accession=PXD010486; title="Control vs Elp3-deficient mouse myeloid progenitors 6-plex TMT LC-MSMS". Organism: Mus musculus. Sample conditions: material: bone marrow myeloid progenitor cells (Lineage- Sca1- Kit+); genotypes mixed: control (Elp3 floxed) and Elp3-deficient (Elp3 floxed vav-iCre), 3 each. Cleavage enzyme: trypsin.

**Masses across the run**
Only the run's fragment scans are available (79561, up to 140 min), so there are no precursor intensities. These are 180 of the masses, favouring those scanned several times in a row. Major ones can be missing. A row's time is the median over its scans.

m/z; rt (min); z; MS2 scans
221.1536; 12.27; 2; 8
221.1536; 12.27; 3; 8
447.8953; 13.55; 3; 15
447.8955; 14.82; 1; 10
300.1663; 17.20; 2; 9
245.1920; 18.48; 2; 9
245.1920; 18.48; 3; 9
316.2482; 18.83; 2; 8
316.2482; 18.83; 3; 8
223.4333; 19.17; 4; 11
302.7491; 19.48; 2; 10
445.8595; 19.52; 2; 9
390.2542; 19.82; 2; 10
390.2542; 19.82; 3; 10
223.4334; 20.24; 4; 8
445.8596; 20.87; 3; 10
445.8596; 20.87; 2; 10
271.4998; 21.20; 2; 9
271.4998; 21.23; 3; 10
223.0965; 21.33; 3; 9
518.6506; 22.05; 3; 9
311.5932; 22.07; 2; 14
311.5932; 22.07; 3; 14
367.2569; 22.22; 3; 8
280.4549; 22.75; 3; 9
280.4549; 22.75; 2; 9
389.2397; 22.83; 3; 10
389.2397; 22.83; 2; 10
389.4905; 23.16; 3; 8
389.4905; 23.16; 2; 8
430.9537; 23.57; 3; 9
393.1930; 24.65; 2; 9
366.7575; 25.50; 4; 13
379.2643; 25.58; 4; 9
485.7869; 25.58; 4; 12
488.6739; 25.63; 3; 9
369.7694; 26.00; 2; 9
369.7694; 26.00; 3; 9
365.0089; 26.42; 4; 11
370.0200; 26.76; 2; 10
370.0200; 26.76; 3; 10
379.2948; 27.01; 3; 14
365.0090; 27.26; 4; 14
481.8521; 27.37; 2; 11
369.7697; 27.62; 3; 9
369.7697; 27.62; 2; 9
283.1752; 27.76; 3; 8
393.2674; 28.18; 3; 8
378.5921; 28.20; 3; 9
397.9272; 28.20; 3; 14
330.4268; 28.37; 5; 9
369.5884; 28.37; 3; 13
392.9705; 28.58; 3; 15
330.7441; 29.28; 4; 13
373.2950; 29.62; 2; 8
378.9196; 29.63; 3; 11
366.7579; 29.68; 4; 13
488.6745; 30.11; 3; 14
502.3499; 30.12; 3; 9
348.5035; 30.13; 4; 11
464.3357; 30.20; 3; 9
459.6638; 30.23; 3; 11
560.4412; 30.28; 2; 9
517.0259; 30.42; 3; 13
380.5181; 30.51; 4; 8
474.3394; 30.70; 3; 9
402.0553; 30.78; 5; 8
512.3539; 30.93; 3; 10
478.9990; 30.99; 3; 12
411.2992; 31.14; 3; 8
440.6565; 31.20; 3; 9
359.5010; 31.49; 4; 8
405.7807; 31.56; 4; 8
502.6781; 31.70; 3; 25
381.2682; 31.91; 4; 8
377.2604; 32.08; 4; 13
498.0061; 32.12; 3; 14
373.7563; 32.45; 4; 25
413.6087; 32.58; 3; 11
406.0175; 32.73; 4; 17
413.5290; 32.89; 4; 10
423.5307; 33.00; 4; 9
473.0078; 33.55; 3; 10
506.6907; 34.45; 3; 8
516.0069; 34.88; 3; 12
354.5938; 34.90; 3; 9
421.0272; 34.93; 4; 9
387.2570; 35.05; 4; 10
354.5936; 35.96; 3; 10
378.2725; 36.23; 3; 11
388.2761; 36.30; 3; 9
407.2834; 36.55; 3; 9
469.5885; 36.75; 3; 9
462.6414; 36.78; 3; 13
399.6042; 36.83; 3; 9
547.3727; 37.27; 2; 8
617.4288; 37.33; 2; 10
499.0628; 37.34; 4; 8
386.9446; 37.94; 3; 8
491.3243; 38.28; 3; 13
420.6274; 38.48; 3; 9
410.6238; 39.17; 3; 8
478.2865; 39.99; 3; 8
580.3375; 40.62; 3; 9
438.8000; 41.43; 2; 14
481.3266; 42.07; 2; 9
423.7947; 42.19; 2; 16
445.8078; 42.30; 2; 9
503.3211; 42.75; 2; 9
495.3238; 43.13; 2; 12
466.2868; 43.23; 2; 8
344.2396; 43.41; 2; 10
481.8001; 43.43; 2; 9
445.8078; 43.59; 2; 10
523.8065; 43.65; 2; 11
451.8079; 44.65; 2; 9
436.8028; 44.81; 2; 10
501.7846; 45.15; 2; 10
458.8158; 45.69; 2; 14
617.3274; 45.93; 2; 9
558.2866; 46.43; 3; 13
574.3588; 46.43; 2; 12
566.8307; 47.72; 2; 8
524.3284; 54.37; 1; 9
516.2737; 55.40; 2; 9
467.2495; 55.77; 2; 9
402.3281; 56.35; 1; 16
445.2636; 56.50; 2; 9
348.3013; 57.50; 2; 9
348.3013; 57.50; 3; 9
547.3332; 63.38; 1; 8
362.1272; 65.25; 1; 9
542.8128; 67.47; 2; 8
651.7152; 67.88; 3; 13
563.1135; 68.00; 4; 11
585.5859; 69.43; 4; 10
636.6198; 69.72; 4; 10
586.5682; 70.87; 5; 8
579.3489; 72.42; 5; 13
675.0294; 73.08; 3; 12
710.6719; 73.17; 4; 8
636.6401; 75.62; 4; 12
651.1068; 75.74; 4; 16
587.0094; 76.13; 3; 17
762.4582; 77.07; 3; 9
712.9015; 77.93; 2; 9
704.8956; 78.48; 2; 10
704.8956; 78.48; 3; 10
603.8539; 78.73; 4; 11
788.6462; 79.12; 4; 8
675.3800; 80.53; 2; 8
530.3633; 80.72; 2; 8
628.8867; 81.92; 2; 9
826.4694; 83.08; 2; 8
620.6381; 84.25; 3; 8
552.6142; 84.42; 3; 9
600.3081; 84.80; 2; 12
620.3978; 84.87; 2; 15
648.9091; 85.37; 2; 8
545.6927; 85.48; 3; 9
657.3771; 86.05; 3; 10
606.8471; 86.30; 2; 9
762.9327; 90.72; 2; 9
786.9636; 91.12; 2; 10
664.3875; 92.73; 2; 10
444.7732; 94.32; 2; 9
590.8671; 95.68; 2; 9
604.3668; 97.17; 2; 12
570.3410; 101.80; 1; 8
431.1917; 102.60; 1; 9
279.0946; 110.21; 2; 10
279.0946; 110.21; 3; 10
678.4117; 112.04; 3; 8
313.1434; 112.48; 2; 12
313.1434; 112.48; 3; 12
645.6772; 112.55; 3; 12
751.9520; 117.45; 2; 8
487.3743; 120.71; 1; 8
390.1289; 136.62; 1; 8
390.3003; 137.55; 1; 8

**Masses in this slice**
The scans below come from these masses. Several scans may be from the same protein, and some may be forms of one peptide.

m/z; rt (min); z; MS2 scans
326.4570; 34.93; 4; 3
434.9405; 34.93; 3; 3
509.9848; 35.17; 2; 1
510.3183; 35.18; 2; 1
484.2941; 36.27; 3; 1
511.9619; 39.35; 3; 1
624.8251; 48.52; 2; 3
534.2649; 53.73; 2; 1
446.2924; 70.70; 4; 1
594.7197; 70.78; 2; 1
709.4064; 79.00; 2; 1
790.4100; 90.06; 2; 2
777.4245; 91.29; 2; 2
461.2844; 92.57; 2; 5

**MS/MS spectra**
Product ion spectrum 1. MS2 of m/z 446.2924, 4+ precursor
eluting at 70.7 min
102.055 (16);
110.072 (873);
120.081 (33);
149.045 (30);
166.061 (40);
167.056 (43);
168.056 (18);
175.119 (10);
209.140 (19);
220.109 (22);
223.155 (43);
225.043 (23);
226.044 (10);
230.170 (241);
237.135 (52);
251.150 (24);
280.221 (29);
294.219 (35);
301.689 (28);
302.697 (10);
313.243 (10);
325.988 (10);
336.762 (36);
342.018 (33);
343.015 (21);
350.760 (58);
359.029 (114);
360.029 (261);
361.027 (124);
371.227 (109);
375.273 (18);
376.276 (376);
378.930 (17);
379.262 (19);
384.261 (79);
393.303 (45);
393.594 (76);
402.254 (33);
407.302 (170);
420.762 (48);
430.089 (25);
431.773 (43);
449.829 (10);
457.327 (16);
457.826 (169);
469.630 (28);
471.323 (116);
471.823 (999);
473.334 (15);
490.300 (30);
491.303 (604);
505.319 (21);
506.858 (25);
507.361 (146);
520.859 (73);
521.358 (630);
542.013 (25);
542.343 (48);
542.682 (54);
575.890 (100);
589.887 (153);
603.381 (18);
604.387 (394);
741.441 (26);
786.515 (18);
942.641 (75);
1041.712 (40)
Putative peptide: [TMT6plex]-K[TMT6plex]ILEVHIDK[TMT6plex]
Conf.: 95%
From: DnaJ homolog subfamily A member 1 (Dnaja1, P63037)
Explained peaks: {"471.823": "b4++", "110.072": "immonium H", "521.358": "b5++", "491.303": "y2", "604.387": "y3", "376.276": "y1", "230.170": "tag ion", "407.302": "b3++", "589.887": "b6++", "371.227": "y4++", "393.594": "b6+++", "942.641": "b4", "350.760": "b2++", "237.135": "internal VH", "420.762": "y5++", "223.155": "internal HI-CO", "1041.712": "b5", "294.219": "b1++", "469.630": "b8+++", "741.441": "y4", "251.150": "internal HI", "209.140": "internal VH-CO", "102.055": "immonium E", "302.697": "y3++"}

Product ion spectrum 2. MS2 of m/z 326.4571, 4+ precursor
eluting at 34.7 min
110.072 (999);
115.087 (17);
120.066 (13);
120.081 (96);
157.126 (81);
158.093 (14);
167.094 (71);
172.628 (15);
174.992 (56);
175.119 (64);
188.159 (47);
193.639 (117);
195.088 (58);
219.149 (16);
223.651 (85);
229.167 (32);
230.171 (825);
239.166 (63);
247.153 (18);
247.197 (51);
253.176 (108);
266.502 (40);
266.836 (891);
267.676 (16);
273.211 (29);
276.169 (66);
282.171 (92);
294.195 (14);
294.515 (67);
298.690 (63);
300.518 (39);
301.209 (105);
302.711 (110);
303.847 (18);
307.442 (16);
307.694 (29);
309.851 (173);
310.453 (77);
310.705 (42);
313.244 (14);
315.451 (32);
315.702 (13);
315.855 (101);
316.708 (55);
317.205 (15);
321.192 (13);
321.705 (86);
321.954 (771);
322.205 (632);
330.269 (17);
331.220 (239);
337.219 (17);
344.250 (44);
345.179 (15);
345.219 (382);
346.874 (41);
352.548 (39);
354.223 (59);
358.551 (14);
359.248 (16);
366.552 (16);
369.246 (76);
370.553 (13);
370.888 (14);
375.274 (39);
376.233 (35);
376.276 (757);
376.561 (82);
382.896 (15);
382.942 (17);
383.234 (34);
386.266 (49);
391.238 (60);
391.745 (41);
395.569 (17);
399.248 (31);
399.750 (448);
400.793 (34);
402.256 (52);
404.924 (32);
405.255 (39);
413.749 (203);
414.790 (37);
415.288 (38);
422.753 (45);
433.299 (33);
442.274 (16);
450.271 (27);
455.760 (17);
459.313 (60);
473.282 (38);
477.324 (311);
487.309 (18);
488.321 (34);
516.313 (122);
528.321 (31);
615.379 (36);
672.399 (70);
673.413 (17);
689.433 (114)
Putative peptide: [TMT6plex]-RFVGHTK[TMT6plex]
Conf.: 95%
From: Small ribosomal subunit protein RACK1 (Rack1, P68040)
Explained peaks: {"110.072": "immonium H", "230.171": "tag ion", "321.954": "parent-H2O++++", "376.276": "y1", "322.205": "parent-H2O++++ isotope", "345.219": "b4++", "477.324": "y2", "413.749": "b5++", "309.851": "b6+++", "516.313": "b2-NH3", "193.639": "b1++", "689.433": "b4", "120.081": "immonium F", "167.094": "internal GH-CO", "672.399": "b4-NH3", "276.169": "b5+++", "298.690": "y3-H2O++", "239.166": "y2++", "459.313": "y2-H2O", "195.088": "internal GH", "316.708": "b3++", "615.379": "b3-NH3", "307.694": "y3++", "450.271": "y6-H2O++", "455.760": "b6-NH3++", "359.248": "y1-NH3"}

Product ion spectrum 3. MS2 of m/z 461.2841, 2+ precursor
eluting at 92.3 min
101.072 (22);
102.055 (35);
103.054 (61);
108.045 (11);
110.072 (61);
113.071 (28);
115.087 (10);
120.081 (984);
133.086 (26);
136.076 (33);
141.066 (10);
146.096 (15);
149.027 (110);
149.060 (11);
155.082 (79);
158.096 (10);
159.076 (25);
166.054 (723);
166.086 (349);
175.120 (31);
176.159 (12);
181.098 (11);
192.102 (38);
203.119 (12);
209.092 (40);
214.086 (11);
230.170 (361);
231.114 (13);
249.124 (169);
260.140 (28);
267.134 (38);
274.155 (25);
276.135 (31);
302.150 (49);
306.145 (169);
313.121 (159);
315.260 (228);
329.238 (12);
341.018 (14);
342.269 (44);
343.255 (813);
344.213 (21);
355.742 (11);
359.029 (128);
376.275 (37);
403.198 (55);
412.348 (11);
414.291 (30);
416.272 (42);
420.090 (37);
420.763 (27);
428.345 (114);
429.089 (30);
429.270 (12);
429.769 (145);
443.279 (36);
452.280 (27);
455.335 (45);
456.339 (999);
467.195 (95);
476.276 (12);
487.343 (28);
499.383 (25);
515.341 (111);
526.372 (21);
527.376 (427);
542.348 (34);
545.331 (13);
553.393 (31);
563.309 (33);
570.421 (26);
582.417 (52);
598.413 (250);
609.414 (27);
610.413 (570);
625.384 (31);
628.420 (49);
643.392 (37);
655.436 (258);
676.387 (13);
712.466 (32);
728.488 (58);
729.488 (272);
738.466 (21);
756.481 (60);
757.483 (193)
Putative peptide: [TMT6plex]-LLAAGTF
Conf.: 95%
From: Isoleucine--tRNA ligase, cytoplasmic (Iars1, Q8BU30)
Explained peaks: {"456.339": "b2", "120.081": "immonium F", "343.255": "b1", "527.376": "b3", "230.170": "tag ion", "166.086": "y1", "655.436": "b5", "598.413": "b4", "315.260": "a1", "249.124": "y2-H2O", "306.145": "y3-H2O", "428.345": "a2", "756.481": "b6", "728.488": "a6", "267.134": "y2", "452.280": "parent-H2O++", "570.421": "a4", "499.383": "a3", "159.076": "internal GT", "738.466": "b6-H2O", "141.066": "internal GT-H2O"}

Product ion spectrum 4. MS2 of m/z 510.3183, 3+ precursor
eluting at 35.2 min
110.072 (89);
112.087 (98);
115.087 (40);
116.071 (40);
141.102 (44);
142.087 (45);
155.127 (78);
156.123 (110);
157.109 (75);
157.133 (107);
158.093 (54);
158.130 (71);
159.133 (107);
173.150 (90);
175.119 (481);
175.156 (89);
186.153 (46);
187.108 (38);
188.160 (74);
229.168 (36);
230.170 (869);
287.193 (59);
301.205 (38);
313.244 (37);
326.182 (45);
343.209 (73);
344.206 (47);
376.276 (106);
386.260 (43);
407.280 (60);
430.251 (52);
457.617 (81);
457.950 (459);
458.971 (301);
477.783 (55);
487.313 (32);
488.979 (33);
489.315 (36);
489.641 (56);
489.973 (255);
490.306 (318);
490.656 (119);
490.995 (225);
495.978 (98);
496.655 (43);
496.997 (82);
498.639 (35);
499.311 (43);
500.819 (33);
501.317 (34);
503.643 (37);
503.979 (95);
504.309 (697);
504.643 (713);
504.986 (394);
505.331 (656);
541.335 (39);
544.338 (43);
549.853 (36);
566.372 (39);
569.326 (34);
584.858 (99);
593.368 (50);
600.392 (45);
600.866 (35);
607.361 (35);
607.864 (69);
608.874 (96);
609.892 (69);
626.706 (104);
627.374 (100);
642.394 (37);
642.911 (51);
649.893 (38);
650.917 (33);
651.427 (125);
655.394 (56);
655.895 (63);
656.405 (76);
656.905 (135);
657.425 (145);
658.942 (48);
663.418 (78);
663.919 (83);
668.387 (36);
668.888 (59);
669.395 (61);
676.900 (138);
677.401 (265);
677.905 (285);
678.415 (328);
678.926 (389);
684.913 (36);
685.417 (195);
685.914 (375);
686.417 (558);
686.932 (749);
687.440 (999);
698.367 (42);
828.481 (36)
Putative peptide: [TMT6plex]-AERELK[TMT6plex]PAR picked at isotope +1
Conf.: 70%
From: ATP synthase F(1) complex subunit gamma, mitochondrial (Atp5f1c, Q91VR2), if the peptide is right
Explained peaks: {"230.170": "tag ion", "504.643": "parent-NH3+++ isotope", "504.309": "parent-NH3+++", "175.119": "y1", "584.858": "b6-NH3++", "112.087": "immonium R-NH3", "503.979": "parent-H2O+++", "157.109": "y1-H2O", "343.209": "y3", "407.280": "y5++", "158.093": "y1-NH3", "430.251": "b2", "593.368": "b6++", "326.182": "y3-NH3", "698.367": "b4-NH3", "541.335": "y7-NH3++", "301.205": "b1", "549.853": "y7++", "828.481": "b5", "569.326": "b3-NH3"}

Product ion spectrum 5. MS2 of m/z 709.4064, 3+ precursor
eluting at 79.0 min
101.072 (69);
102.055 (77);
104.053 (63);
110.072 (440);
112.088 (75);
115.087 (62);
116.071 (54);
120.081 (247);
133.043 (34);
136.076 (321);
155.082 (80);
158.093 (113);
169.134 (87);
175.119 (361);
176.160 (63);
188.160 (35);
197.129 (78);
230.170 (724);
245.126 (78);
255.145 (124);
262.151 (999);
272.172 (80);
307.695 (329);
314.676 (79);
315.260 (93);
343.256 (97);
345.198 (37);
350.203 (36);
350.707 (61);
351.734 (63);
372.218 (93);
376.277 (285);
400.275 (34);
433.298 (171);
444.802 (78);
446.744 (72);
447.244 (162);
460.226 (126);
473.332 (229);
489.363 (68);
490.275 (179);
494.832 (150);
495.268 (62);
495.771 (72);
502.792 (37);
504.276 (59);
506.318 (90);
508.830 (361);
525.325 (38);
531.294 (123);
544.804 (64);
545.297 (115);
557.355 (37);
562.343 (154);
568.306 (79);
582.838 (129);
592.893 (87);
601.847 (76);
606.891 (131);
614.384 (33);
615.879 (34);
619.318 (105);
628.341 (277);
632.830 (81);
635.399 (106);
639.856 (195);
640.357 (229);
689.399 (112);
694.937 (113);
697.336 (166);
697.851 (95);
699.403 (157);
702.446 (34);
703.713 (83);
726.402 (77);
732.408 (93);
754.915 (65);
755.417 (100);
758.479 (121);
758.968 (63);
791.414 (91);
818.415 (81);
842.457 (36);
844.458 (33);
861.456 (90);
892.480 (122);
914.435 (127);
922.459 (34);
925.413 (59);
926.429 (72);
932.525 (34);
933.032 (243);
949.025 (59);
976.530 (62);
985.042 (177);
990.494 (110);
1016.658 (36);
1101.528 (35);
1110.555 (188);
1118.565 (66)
Putative peptide: [TMT6plex]-LTSK[TMT6plex]QPVGFVSFDSR
Conf.: 99%
From: RNA-binding protein with multiple splicing (Rbpms, Q9WVB0)
Explained peaks: {"262.151": "y2", "230.170": "tag ion", "175.119": "y1", "508.830": "b5++", "120.081": "immonium F", "933.032": "b13++", "1110.555": "y10", "606.891": "b7++", "914.435": "y8", "892.480": "y14++", "758.479": "b10++", "158.093": "y1-NH3", "635.399": "b8++", "343.256": "b1", "315.260": "a1", "444.802": "b4++", "245.126": "y2-NH3", "112.088": "immonium R-NH3", "101.072": "immonium Q", "557.355": "b6++", "1016.658": "b5"}
Probably co-isolated: [TMT6plex]-RLDEYTQEEIEAFPR/3 at m/z 709.03, with y2 272.172, y4 490.275, b3 614.384, y5 619.318, y6 732.408, y8 990.494

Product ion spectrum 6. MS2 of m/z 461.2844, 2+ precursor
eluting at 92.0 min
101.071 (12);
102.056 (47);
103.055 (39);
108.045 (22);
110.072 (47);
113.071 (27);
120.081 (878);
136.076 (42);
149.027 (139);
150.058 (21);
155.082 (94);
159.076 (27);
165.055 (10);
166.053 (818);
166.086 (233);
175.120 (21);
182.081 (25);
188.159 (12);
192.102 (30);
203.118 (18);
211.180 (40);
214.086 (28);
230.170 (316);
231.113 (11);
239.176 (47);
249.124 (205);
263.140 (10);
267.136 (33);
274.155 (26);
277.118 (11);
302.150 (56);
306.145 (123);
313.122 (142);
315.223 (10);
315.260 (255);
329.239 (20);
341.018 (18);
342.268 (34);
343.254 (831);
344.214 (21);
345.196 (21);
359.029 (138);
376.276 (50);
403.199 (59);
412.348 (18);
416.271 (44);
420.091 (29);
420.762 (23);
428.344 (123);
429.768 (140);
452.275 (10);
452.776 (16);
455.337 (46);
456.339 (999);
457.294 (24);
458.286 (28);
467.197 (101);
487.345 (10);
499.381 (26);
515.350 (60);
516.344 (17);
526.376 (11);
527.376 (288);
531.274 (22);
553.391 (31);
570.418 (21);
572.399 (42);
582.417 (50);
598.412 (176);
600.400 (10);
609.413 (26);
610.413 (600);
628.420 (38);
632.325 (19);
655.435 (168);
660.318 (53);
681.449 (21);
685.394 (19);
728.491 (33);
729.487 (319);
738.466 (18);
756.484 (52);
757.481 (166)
Same precursor as scan 3 and at about the same time. The peaks in common include that scan's b1, b2, b3, b4, b5, b6, y1 and y2.
Putative peptide: [TMT6plex]-LLAAGTF
Conf.: 95%
From: Isoleucine--tRNA ligase, cytoplasmic (Iars1, Q8BU30)
Explained peaks: {"456.339": "b2", "120.081": "immonium F", "343.254": "b1", "230.170": "tag ion", "527.376": "b3", "315.260": "a1", "166.086": "y1", "249.124": "y2-H2O", "598.412": "b4", "655.435": "b5", "428.344": "a2", "306.145": "y3-H2O", "756.484": "b6", "728.491": "a6", "267.136": "y2", "159.076": "internal GT", "499.381": "a3", "570.418": "a4", "738.466": "b6-H2O", "452.776": "parent-NH3++", "452.275": "parent-H2O++"}

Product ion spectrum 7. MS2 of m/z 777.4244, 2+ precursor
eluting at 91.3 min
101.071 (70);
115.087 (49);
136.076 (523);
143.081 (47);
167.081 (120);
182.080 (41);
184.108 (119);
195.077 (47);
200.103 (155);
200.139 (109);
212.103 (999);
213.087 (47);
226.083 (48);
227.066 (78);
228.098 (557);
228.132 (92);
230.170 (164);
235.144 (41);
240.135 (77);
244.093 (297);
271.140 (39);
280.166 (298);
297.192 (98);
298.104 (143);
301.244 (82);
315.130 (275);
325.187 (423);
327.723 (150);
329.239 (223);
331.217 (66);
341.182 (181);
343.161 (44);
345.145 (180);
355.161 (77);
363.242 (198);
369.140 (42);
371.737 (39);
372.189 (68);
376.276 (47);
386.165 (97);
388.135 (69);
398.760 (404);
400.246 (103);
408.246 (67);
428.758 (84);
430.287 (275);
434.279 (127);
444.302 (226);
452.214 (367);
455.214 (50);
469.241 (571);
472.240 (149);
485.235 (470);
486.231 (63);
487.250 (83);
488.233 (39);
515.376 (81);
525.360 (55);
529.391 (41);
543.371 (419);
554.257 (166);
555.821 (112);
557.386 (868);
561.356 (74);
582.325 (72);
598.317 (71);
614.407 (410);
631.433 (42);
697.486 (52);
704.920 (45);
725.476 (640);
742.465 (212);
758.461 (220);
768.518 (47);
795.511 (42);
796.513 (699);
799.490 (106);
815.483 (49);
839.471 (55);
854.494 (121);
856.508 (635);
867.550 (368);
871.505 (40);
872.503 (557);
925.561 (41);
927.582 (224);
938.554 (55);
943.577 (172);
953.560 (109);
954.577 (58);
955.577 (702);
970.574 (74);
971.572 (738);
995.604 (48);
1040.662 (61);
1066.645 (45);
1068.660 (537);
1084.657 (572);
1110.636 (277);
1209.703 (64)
Putative peptide: [TMT6plex]-TILPAAAQDVYY
Conf.: 99%
From: Dolichyl-diphosphooligosaccharide--protein glycosyltransferase subunit 1 (Rpn1, Q91YQ5)
Explained peaks: {"557.386": "b3", "796.513": "b6", "725.476": "b5", "136.076": "immonium Y", "867.550": "b7", "1110.636": "b9", "315.130": "internal AQD", "444.302": "b2", "345.145": "y2", "554.257": "internal PAAAQD", "230.170": "tag ion", "386.165": "internal AAQD", "240.135": "internal PAA", "101.071": "immonium Q", "331.217": "b1", "1209.703": "b10", "995.604": "b8", "768.518": "a6", "343.161": "internal QDV", "182.080": "y1", "529.391": "a3", "271.140": "internal AAQ"}

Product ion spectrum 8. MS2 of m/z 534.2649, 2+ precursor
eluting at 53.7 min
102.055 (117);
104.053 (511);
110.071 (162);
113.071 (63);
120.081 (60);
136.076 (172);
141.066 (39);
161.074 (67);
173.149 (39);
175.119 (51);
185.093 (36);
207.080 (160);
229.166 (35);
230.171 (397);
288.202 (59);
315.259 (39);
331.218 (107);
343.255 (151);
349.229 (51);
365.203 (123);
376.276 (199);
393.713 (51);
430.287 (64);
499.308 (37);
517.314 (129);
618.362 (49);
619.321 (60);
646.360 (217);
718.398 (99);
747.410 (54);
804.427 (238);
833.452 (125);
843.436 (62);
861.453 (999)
Putative peptide: [TMT6plex]-LSSETGGMG
Conf.: 99%
From: Poly(rC)-binding protein 2 (Pcbp2, Q61990)
Explained peaks: {"861.453": "b7", "104.053": "immonium M", "230.171": "tag ion", "804.427": "b6", "646.360": "b4", "207.080": "y2", "343.255": "b1", "517.314": "b3", "833.452": "a7", "102.055": "immonium E", "430.287": "b2", "843.436": "b7-H2O", "747.410": "b5", "618.362": "a4", "315.259": "a1", "499.308": "b3-H2O"}

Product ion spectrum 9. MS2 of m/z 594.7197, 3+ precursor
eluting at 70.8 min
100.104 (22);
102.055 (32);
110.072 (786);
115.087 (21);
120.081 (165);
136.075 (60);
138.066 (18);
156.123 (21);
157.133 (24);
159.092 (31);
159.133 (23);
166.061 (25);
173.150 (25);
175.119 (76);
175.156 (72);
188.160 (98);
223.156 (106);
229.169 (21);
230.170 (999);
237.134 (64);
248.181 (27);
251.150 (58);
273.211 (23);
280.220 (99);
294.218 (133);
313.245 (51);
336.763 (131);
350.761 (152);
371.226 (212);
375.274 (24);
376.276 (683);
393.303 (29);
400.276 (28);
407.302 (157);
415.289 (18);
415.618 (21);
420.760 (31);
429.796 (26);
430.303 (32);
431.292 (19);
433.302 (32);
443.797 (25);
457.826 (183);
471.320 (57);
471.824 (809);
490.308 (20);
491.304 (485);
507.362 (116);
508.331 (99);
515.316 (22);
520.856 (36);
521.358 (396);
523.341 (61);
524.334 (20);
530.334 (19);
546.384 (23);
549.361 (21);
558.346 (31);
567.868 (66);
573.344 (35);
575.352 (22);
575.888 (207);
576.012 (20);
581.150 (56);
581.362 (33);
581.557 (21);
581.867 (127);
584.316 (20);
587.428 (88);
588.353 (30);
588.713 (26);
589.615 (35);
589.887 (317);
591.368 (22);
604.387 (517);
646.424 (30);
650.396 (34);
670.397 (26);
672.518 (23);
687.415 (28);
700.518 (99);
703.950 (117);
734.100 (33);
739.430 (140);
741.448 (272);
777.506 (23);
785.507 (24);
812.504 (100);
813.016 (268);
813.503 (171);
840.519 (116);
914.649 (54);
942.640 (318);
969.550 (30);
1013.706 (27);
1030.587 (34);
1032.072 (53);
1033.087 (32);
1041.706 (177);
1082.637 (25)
Same neutral mass as scan 1, at another charge and at about the same time. The peaks in common include scan 1's b5++, b6++, y1, y2, y3, y4, y4++ and y5++.
Putative peptide: [TMT6plex]-K[TMT6plex]ILEVHIDK[TMT6plex]
Conf.: 99%
From: DnaJ homolog subfamily A member 1 (Dnaja1, P63037)
Explained peaks: {"230.170": "tag ion", "471.824": "b4++", "110.072": "immonium H", "376.276": "y1", "604.387": "y3", "491.304": "y2", "521.358": "b5++", "942.640": "b4", "589.887": "b6++", "741.448": "y4", "371.226": "y4++", "1041.706": "b5", "407.302": "b3++", "350.761": "b2++", "294.218": "b1++", "703.950": "b8++", "840.519": "y5", "223.156": "internal HI-CO", "700.518": "b2", "587.428": "b1", "237.134": "internal VH", "251.150": "internal HI", "914.649": "a4", "102.055": "immonium E", "420.760": "y5++", "969.550": "y6", "646.424": "b7++", "588.713": "parent-H2O+++", "1082.637": "y7", "672.518": "a2"}

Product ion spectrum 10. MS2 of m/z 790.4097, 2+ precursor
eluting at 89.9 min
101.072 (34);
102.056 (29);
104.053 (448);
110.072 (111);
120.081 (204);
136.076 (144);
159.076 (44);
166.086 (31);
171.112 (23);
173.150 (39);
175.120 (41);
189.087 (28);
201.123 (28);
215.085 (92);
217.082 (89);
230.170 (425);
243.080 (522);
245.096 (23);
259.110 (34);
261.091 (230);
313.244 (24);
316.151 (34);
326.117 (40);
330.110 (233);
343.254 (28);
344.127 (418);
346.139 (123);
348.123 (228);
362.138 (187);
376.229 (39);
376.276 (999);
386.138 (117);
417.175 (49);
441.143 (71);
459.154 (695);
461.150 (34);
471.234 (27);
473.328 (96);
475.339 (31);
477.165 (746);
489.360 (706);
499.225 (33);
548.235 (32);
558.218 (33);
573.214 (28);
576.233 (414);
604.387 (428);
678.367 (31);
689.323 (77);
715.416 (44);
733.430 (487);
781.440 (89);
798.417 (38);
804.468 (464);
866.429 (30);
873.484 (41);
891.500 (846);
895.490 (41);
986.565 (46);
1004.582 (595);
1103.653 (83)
Putative peptide: [Acetyl]-SMTDVLSAEDIK[TMT6plex]
Conf.: 99%
From: Parvalbumin alpha (Pvalb, P32848)
Explained peaks: {"376.276": "y1", "891.500": "y6", "477.165": "b4", "489.360": "y2", "459.154": "b4-H2O", "1004.582": "y7", "243.080": "b2-H2O", "733.430": "y4", "804.468": "y5", "104.053": "immonium M", "604.387": "y3", "230.170": "tag ion", "344.127": "b3-H2O", "576.233": "b5", "330.110": "internal MTD-H2O", "261.091": "b2", "348.123": "internal MTD", "362.138": "b3", "217.082": "internal TD", "1103.653": "y8", "689.323": "b6", "986.565": "y7-H2O", "159.076": "internal SA", "715.416": "y4-H2O", "873.484": "y6-H2O", "316.151": "internal TDV", "558.218": "b5-H2O", "548.235": "a5", "102.056": "a1", "189.087": "internal TD-CO", "201.123": "internal LS"}

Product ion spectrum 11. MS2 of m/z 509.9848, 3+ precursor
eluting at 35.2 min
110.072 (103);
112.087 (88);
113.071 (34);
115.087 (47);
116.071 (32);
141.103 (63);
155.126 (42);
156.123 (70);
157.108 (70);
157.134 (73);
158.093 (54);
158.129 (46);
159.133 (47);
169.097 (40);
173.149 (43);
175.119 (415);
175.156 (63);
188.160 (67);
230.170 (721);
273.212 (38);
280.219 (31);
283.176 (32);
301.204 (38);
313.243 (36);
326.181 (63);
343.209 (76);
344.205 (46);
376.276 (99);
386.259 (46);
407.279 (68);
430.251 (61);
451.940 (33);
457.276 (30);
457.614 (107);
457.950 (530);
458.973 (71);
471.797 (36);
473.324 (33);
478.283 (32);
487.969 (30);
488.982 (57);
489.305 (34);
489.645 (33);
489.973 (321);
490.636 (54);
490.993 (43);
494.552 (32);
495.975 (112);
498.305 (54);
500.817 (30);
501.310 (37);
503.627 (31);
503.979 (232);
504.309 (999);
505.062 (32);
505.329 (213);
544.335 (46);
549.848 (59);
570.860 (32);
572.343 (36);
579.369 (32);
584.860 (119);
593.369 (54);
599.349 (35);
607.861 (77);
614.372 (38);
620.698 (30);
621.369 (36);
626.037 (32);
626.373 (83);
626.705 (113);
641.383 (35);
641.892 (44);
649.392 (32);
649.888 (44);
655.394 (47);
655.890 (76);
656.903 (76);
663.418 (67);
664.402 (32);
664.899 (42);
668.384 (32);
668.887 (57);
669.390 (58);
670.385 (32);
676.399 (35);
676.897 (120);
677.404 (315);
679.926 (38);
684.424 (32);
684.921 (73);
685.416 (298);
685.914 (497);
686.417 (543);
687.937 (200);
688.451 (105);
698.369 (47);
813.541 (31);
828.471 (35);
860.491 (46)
Putative peptide: [TMT6plex]-AERELK[TMT6plex]PAR
Conf.: 99%
From: ATP synthase F(1) complex subunit gamma, mitochondrial (Atp5f1c, Q91VR2)
Explained peaks: {"504.309": "parent-NH3+++", "230.170": "tag ion", "175.119": "y1", "677.404": "b8++", "503.979": "parent-H2O+++", "584.860": "b6-NH3++", "112.087": "immonium R-NH3", "343.209": "y3", "157.108": "y1-H2O", "407.279": "y5++", "326.181": "y3-NH3", "430.251": "b2", "549.848": "y7++", "158.093": "y1-NH3", "593.369": "b6++", "698.369": "b4-NH3", "641.892": "b7++", "273.212": "a1", "301.204": "b1", "614.372": "y8++", "471.797": "y6++", "828.471": "b5", "813.541": "y5"}

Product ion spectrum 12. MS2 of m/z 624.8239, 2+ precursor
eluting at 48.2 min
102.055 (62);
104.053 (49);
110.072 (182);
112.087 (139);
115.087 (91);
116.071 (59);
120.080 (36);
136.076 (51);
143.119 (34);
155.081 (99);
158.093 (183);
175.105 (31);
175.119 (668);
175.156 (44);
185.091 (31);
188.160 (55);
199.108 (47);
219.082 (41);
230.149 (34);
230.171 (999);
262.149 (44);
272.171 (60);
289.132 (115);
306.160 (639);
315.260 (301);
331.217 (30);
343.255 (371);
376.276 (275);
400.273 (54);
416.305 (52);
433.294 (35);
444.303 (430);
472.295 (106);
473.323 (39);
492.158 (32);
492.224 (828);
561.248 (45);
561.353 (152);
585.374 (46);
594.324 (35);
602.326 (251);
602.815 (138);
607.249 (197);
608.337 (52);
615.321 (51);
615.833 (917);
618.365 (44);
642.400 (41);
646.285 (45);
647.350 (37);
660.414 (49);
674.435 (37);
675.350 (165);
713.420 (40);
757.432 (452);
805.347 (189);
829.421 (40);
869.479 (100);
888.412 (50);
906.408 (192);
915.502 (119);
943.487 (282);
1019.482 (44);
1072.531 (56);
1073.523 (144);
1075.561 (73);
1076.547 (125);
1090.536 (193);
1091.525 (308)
Putative peptide: [TMT6plex]-LTPTN[Deamidated]GEMR
Conf.: 95%
From: ATP-binding cassette sub-family F member 1 (Abcf1, Q6P542)
Explained peaks: {"230.171": "tag ion", "492.224": "y4", "175.119": "y1", "306.160": "y2", "757.432": "b5", "444.303": "b2", "343.255": "b1", "315.260": "a1", "943.487": "b7", "607.249": "y5", "906.408": "y8", "805.347": "y7", "158.093": "y1-NH3", "112.087": "immonium R-NH3", "915.502": "a7", "289.132": "y2-NH3", "102.055": "immonium E", "416.305": "a2", "104.053": "immonium M", "199.108": "internal TP", "642.400": "b4"}

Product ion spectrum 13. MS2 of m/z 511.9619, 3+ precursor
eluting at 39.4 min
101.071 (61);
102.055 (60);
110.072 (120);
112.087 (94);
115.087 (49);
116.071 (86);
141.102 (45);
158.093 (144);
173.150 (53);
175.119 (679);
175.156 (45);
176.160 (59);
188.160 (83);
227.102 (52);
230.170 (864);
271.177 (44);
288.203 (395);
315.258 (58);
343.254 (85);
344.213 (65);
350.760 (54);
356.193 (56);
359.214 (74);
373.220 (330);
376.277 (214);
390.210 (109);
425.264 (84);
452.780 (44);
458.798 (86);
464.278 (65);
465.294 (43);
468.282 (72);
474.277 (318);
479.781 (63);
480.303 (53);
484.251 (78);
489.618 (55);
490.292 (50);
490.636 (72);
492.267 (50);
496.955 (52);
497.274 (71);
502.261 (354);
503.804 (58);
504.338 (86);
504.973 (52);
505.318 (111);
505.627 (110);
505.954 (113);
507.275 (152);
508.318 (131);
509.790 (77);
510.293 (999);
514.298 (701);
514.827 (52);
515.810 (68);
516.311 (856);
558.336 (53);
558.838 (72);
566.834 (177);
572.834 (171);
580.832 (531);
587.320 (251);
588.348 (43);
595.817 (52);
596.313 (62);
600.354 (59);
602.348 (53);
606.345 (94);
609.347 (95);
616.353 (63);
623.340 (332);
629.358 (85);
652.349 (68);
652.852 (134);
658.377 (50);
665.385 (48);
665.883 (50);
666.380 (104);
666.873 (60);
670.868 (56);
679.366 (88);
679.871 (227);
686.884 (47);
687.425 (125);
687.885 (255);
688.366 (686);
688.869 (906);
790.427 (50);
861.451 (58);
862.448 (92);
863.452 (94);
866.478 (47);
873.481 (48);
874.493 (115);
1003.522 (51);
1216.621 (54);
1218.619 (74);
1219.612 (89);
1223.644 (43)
Putative peptide: [TMT6plex]-LK[TMT6plex]SEDEPTR picked at isotope +1
Conf.: 85%
From: Transportin-1 (Tnpo1, Q8BFY9) (or a close relative)
Explained peaks: {"230.170": "tag ion", "516.311": "b5++", "175.119": "y1", "580.832": "b6++", "502.261": "y4", "373.220": "y3", "158.093": "y1-NH3", "505.954": "parent-NH3+++", "505.627": "parent-H2O+++", "112.087": "immonium R-NH3", "458.798": "b4++", "343.254": "b1", "629.358": "b7++", "484.251": "y4-H2O", "102.055": "immonium E", "315.258": "a1", "356.193": "y3-NH3", "350.760": "b2++", "595.817": "y8++"}

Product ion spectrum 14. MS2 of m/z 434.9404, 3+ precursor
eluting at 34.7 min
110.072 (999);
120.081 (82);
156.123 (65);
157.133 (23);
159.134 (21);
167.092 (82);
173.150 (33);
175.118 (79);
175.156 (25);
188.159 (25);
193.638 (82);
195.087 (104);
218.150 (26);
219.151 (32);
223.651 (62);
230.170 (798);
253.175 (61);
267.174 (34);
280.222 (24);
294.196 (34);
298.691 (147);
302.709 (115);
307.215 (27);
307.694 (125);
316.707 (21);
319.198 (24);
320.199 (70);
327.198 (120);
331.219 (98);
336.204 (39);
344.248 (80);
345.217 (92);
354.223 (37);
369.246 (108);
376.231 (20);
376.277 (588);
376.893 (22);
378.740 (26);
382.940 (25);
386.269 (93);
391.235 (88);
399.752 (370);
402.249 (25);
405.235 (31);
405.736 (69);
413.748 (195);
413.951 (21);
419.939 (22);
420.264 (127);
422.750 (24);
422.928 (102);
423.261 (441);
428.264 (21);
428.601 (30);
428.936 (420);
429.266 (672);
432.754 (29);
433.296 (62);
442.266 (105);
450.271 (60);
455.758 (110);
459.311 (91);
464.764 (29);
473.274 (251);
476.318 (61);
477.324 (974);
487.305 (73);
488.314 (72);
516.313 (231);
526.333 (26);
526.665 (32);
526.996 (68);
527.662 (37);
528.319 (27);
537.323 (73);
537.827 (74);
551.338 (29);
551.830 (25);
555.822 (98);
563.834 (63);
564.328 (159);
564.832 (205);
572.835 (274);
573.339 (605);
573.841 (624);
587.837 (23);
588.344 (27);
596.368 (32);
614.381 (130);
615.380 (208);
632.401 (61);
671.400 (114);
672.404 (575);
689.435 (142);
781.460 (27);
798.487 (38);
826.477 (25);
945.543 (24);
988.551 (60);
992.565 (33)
The same neutral mass as scan 2, in a different charge state and at about the same time. Recurring here: that scan's b1++, b3++, b4, b4++, b5++, y1, y2 and y3++.
Putative peptide: [TMT6plex]-RFVGHTK[TMT6plex]
Conf.: 98%
From: Small ribosomal subunit protein RACK1 (Rack1, P68040)
Explained peaks: {"110.072": "immonium H", "477.324": "y2", "230.170": "tag ion", "429.266": "parent-NH3+++", "376.277": "y1", "672.404": "b4-NH3", "428.936": "parent-H2O+++", "516.313": "b2-NH3", "615.380": "b3-NH3", "413.748": "b5++", "298.691": "y3-H2O++", "689.435": "b4", "614.381": "y3", "307.694": "y3++", "327.198": "y4-H2O++", "671.400": "y4", "455.758": "b6-NH3++", "195.087": "internal GH", "386.269": "b1", "345.217": "b4++", "459.311": "y2-H2O", "167.092": "internal GH-CO", "120.081": "immonium F", "193.638": "b1++", "632.401": "b3", "450.271": "y6-H2O++", "336.204": "y4++", "798.487": "a5", "267.174": "b2++", "596.368": "y3-H2O", "405.235": "b5-NH3++", "826.477": "b5", "316.707": "b3++"}

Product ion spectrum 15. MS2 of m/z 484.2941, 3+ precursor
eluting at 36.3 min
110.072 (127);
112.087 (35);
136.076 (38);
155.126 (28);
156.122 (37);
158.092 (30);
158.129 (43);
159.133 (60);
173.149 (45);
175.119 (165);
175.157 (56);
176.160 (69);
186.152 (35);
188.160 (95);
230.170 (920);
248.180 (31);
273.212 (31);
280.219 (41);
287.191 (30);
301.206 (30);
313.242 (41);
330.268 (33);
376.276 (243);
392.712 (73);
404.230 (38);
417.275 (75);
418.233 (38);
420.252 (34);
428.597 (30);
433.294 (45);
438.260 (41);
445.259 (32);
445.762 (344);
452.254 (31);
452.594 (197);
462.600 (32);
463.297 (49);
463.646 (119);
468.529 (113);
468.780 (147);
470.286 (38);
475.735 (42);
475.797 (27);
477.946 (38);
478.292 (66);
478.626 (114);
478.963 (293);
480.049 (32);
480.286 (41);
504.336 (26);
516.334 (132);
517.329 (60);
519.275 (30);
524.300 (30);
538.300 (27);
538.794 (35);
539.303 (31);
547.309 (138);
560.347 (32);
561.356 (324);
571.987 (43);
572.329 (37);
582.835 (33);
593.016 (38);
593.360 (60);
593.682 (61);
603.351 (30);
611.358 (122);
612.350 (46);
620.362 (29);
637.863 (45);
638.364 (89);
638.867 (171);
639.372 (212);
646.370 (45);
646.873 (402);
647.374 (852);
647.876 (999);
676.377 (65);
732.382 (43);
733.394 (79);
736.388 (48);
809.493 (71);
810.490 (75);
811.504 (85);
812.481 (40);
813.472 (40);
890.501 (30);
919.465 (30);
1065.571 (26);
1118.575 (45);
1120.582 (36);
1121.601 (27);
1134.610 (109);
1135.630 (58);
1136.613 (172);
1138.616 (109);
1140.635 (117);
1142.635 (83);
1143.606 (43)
Putative peptide: [TMT6plex]-GMK[TMT6plex]DGQK[TMT6plex]
Conf.: 90%
From: DnaJ homolog subfamily A member 1 (Dnaja1, P63037) (or a close relative)
Explained peaks: {"230.170": "tag ion", "445.762": "b4++", "561.356": "y3", "376.276": "y1", "478.626": "parent-NH3+++", "478.292": "parent-H2O+++", "676.377": "y4", "517.329": "y5++", "418.233": "b2", "582.835": "y6++", "287.191": "b1", "890.501": "b4", "538.300": "b6++", "504.336": "y2"}

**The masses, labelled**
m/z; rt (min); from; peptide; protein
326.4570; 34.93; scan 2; [TMT6plex]-RFVGHTK[TMT6plex]; Rack1
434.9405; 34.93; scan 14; [TMT6plex]-RFVGHTK[TMT6plex]; Rack1
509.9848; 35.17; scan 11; [TMT6plex]-AERELK[TMT6plex]PAR; Atp5f1c
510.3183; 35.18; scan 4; [TMT6plex]-AERELK[TMT6plex]PAR picked at isotope +1 (uncertain); Atp5f1c, if the peptide is right
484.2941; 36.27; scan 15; [TMT6plex]-GMK[TMT6plex]DGQK[TMT6plex]; Dnaja1 (or a close relative)
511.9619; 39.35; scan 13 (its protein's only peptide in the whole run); [TMT6plex]-LK[TMT6plex]SEDEPTR picked at isotope +1; Tnpo1 (or a close relative) (rests on one peptide)
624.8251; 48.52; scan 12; [TMT6plex]-LTPTN[Deamidated]GEMR; Abcf1
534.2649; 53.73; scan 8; [TMT6plex]-LSSETGGMG; Pcbp2
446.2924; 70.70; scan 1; [TMT6plex]-K[TMT6plex]ILEVHIDK[TMT6plex]; Dnaja1
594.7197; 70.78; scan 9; [TMT6plex]-K[TMT6plex]ILEVHIDK[TMT6plex]; Dnaja1
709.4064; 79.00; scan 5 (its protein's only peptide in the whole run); [TMT6plex]-LTSK[TMT6plex]QPVGFVSFDSR; Rbpms (rests on one peptide)
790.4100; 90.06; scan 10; [Acetyl]-SMTDVLSAEDIK[TMT6plex]; Pvalb
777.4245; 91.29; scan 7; [TMT6plex]-TILPAAAQDVYY; Rpn1
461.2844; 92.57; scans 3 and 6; [TMT6plex]-LLAAGTF; Iars1

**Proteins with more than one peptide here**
- Scans 1, 9 and 15: 2 peptides of DnaJ homolog subfamily A member 1 (Dnaja1, P63037). These scans cover residues 206-221 of its 397 residues. 1 of the peptides could also come from a close relative.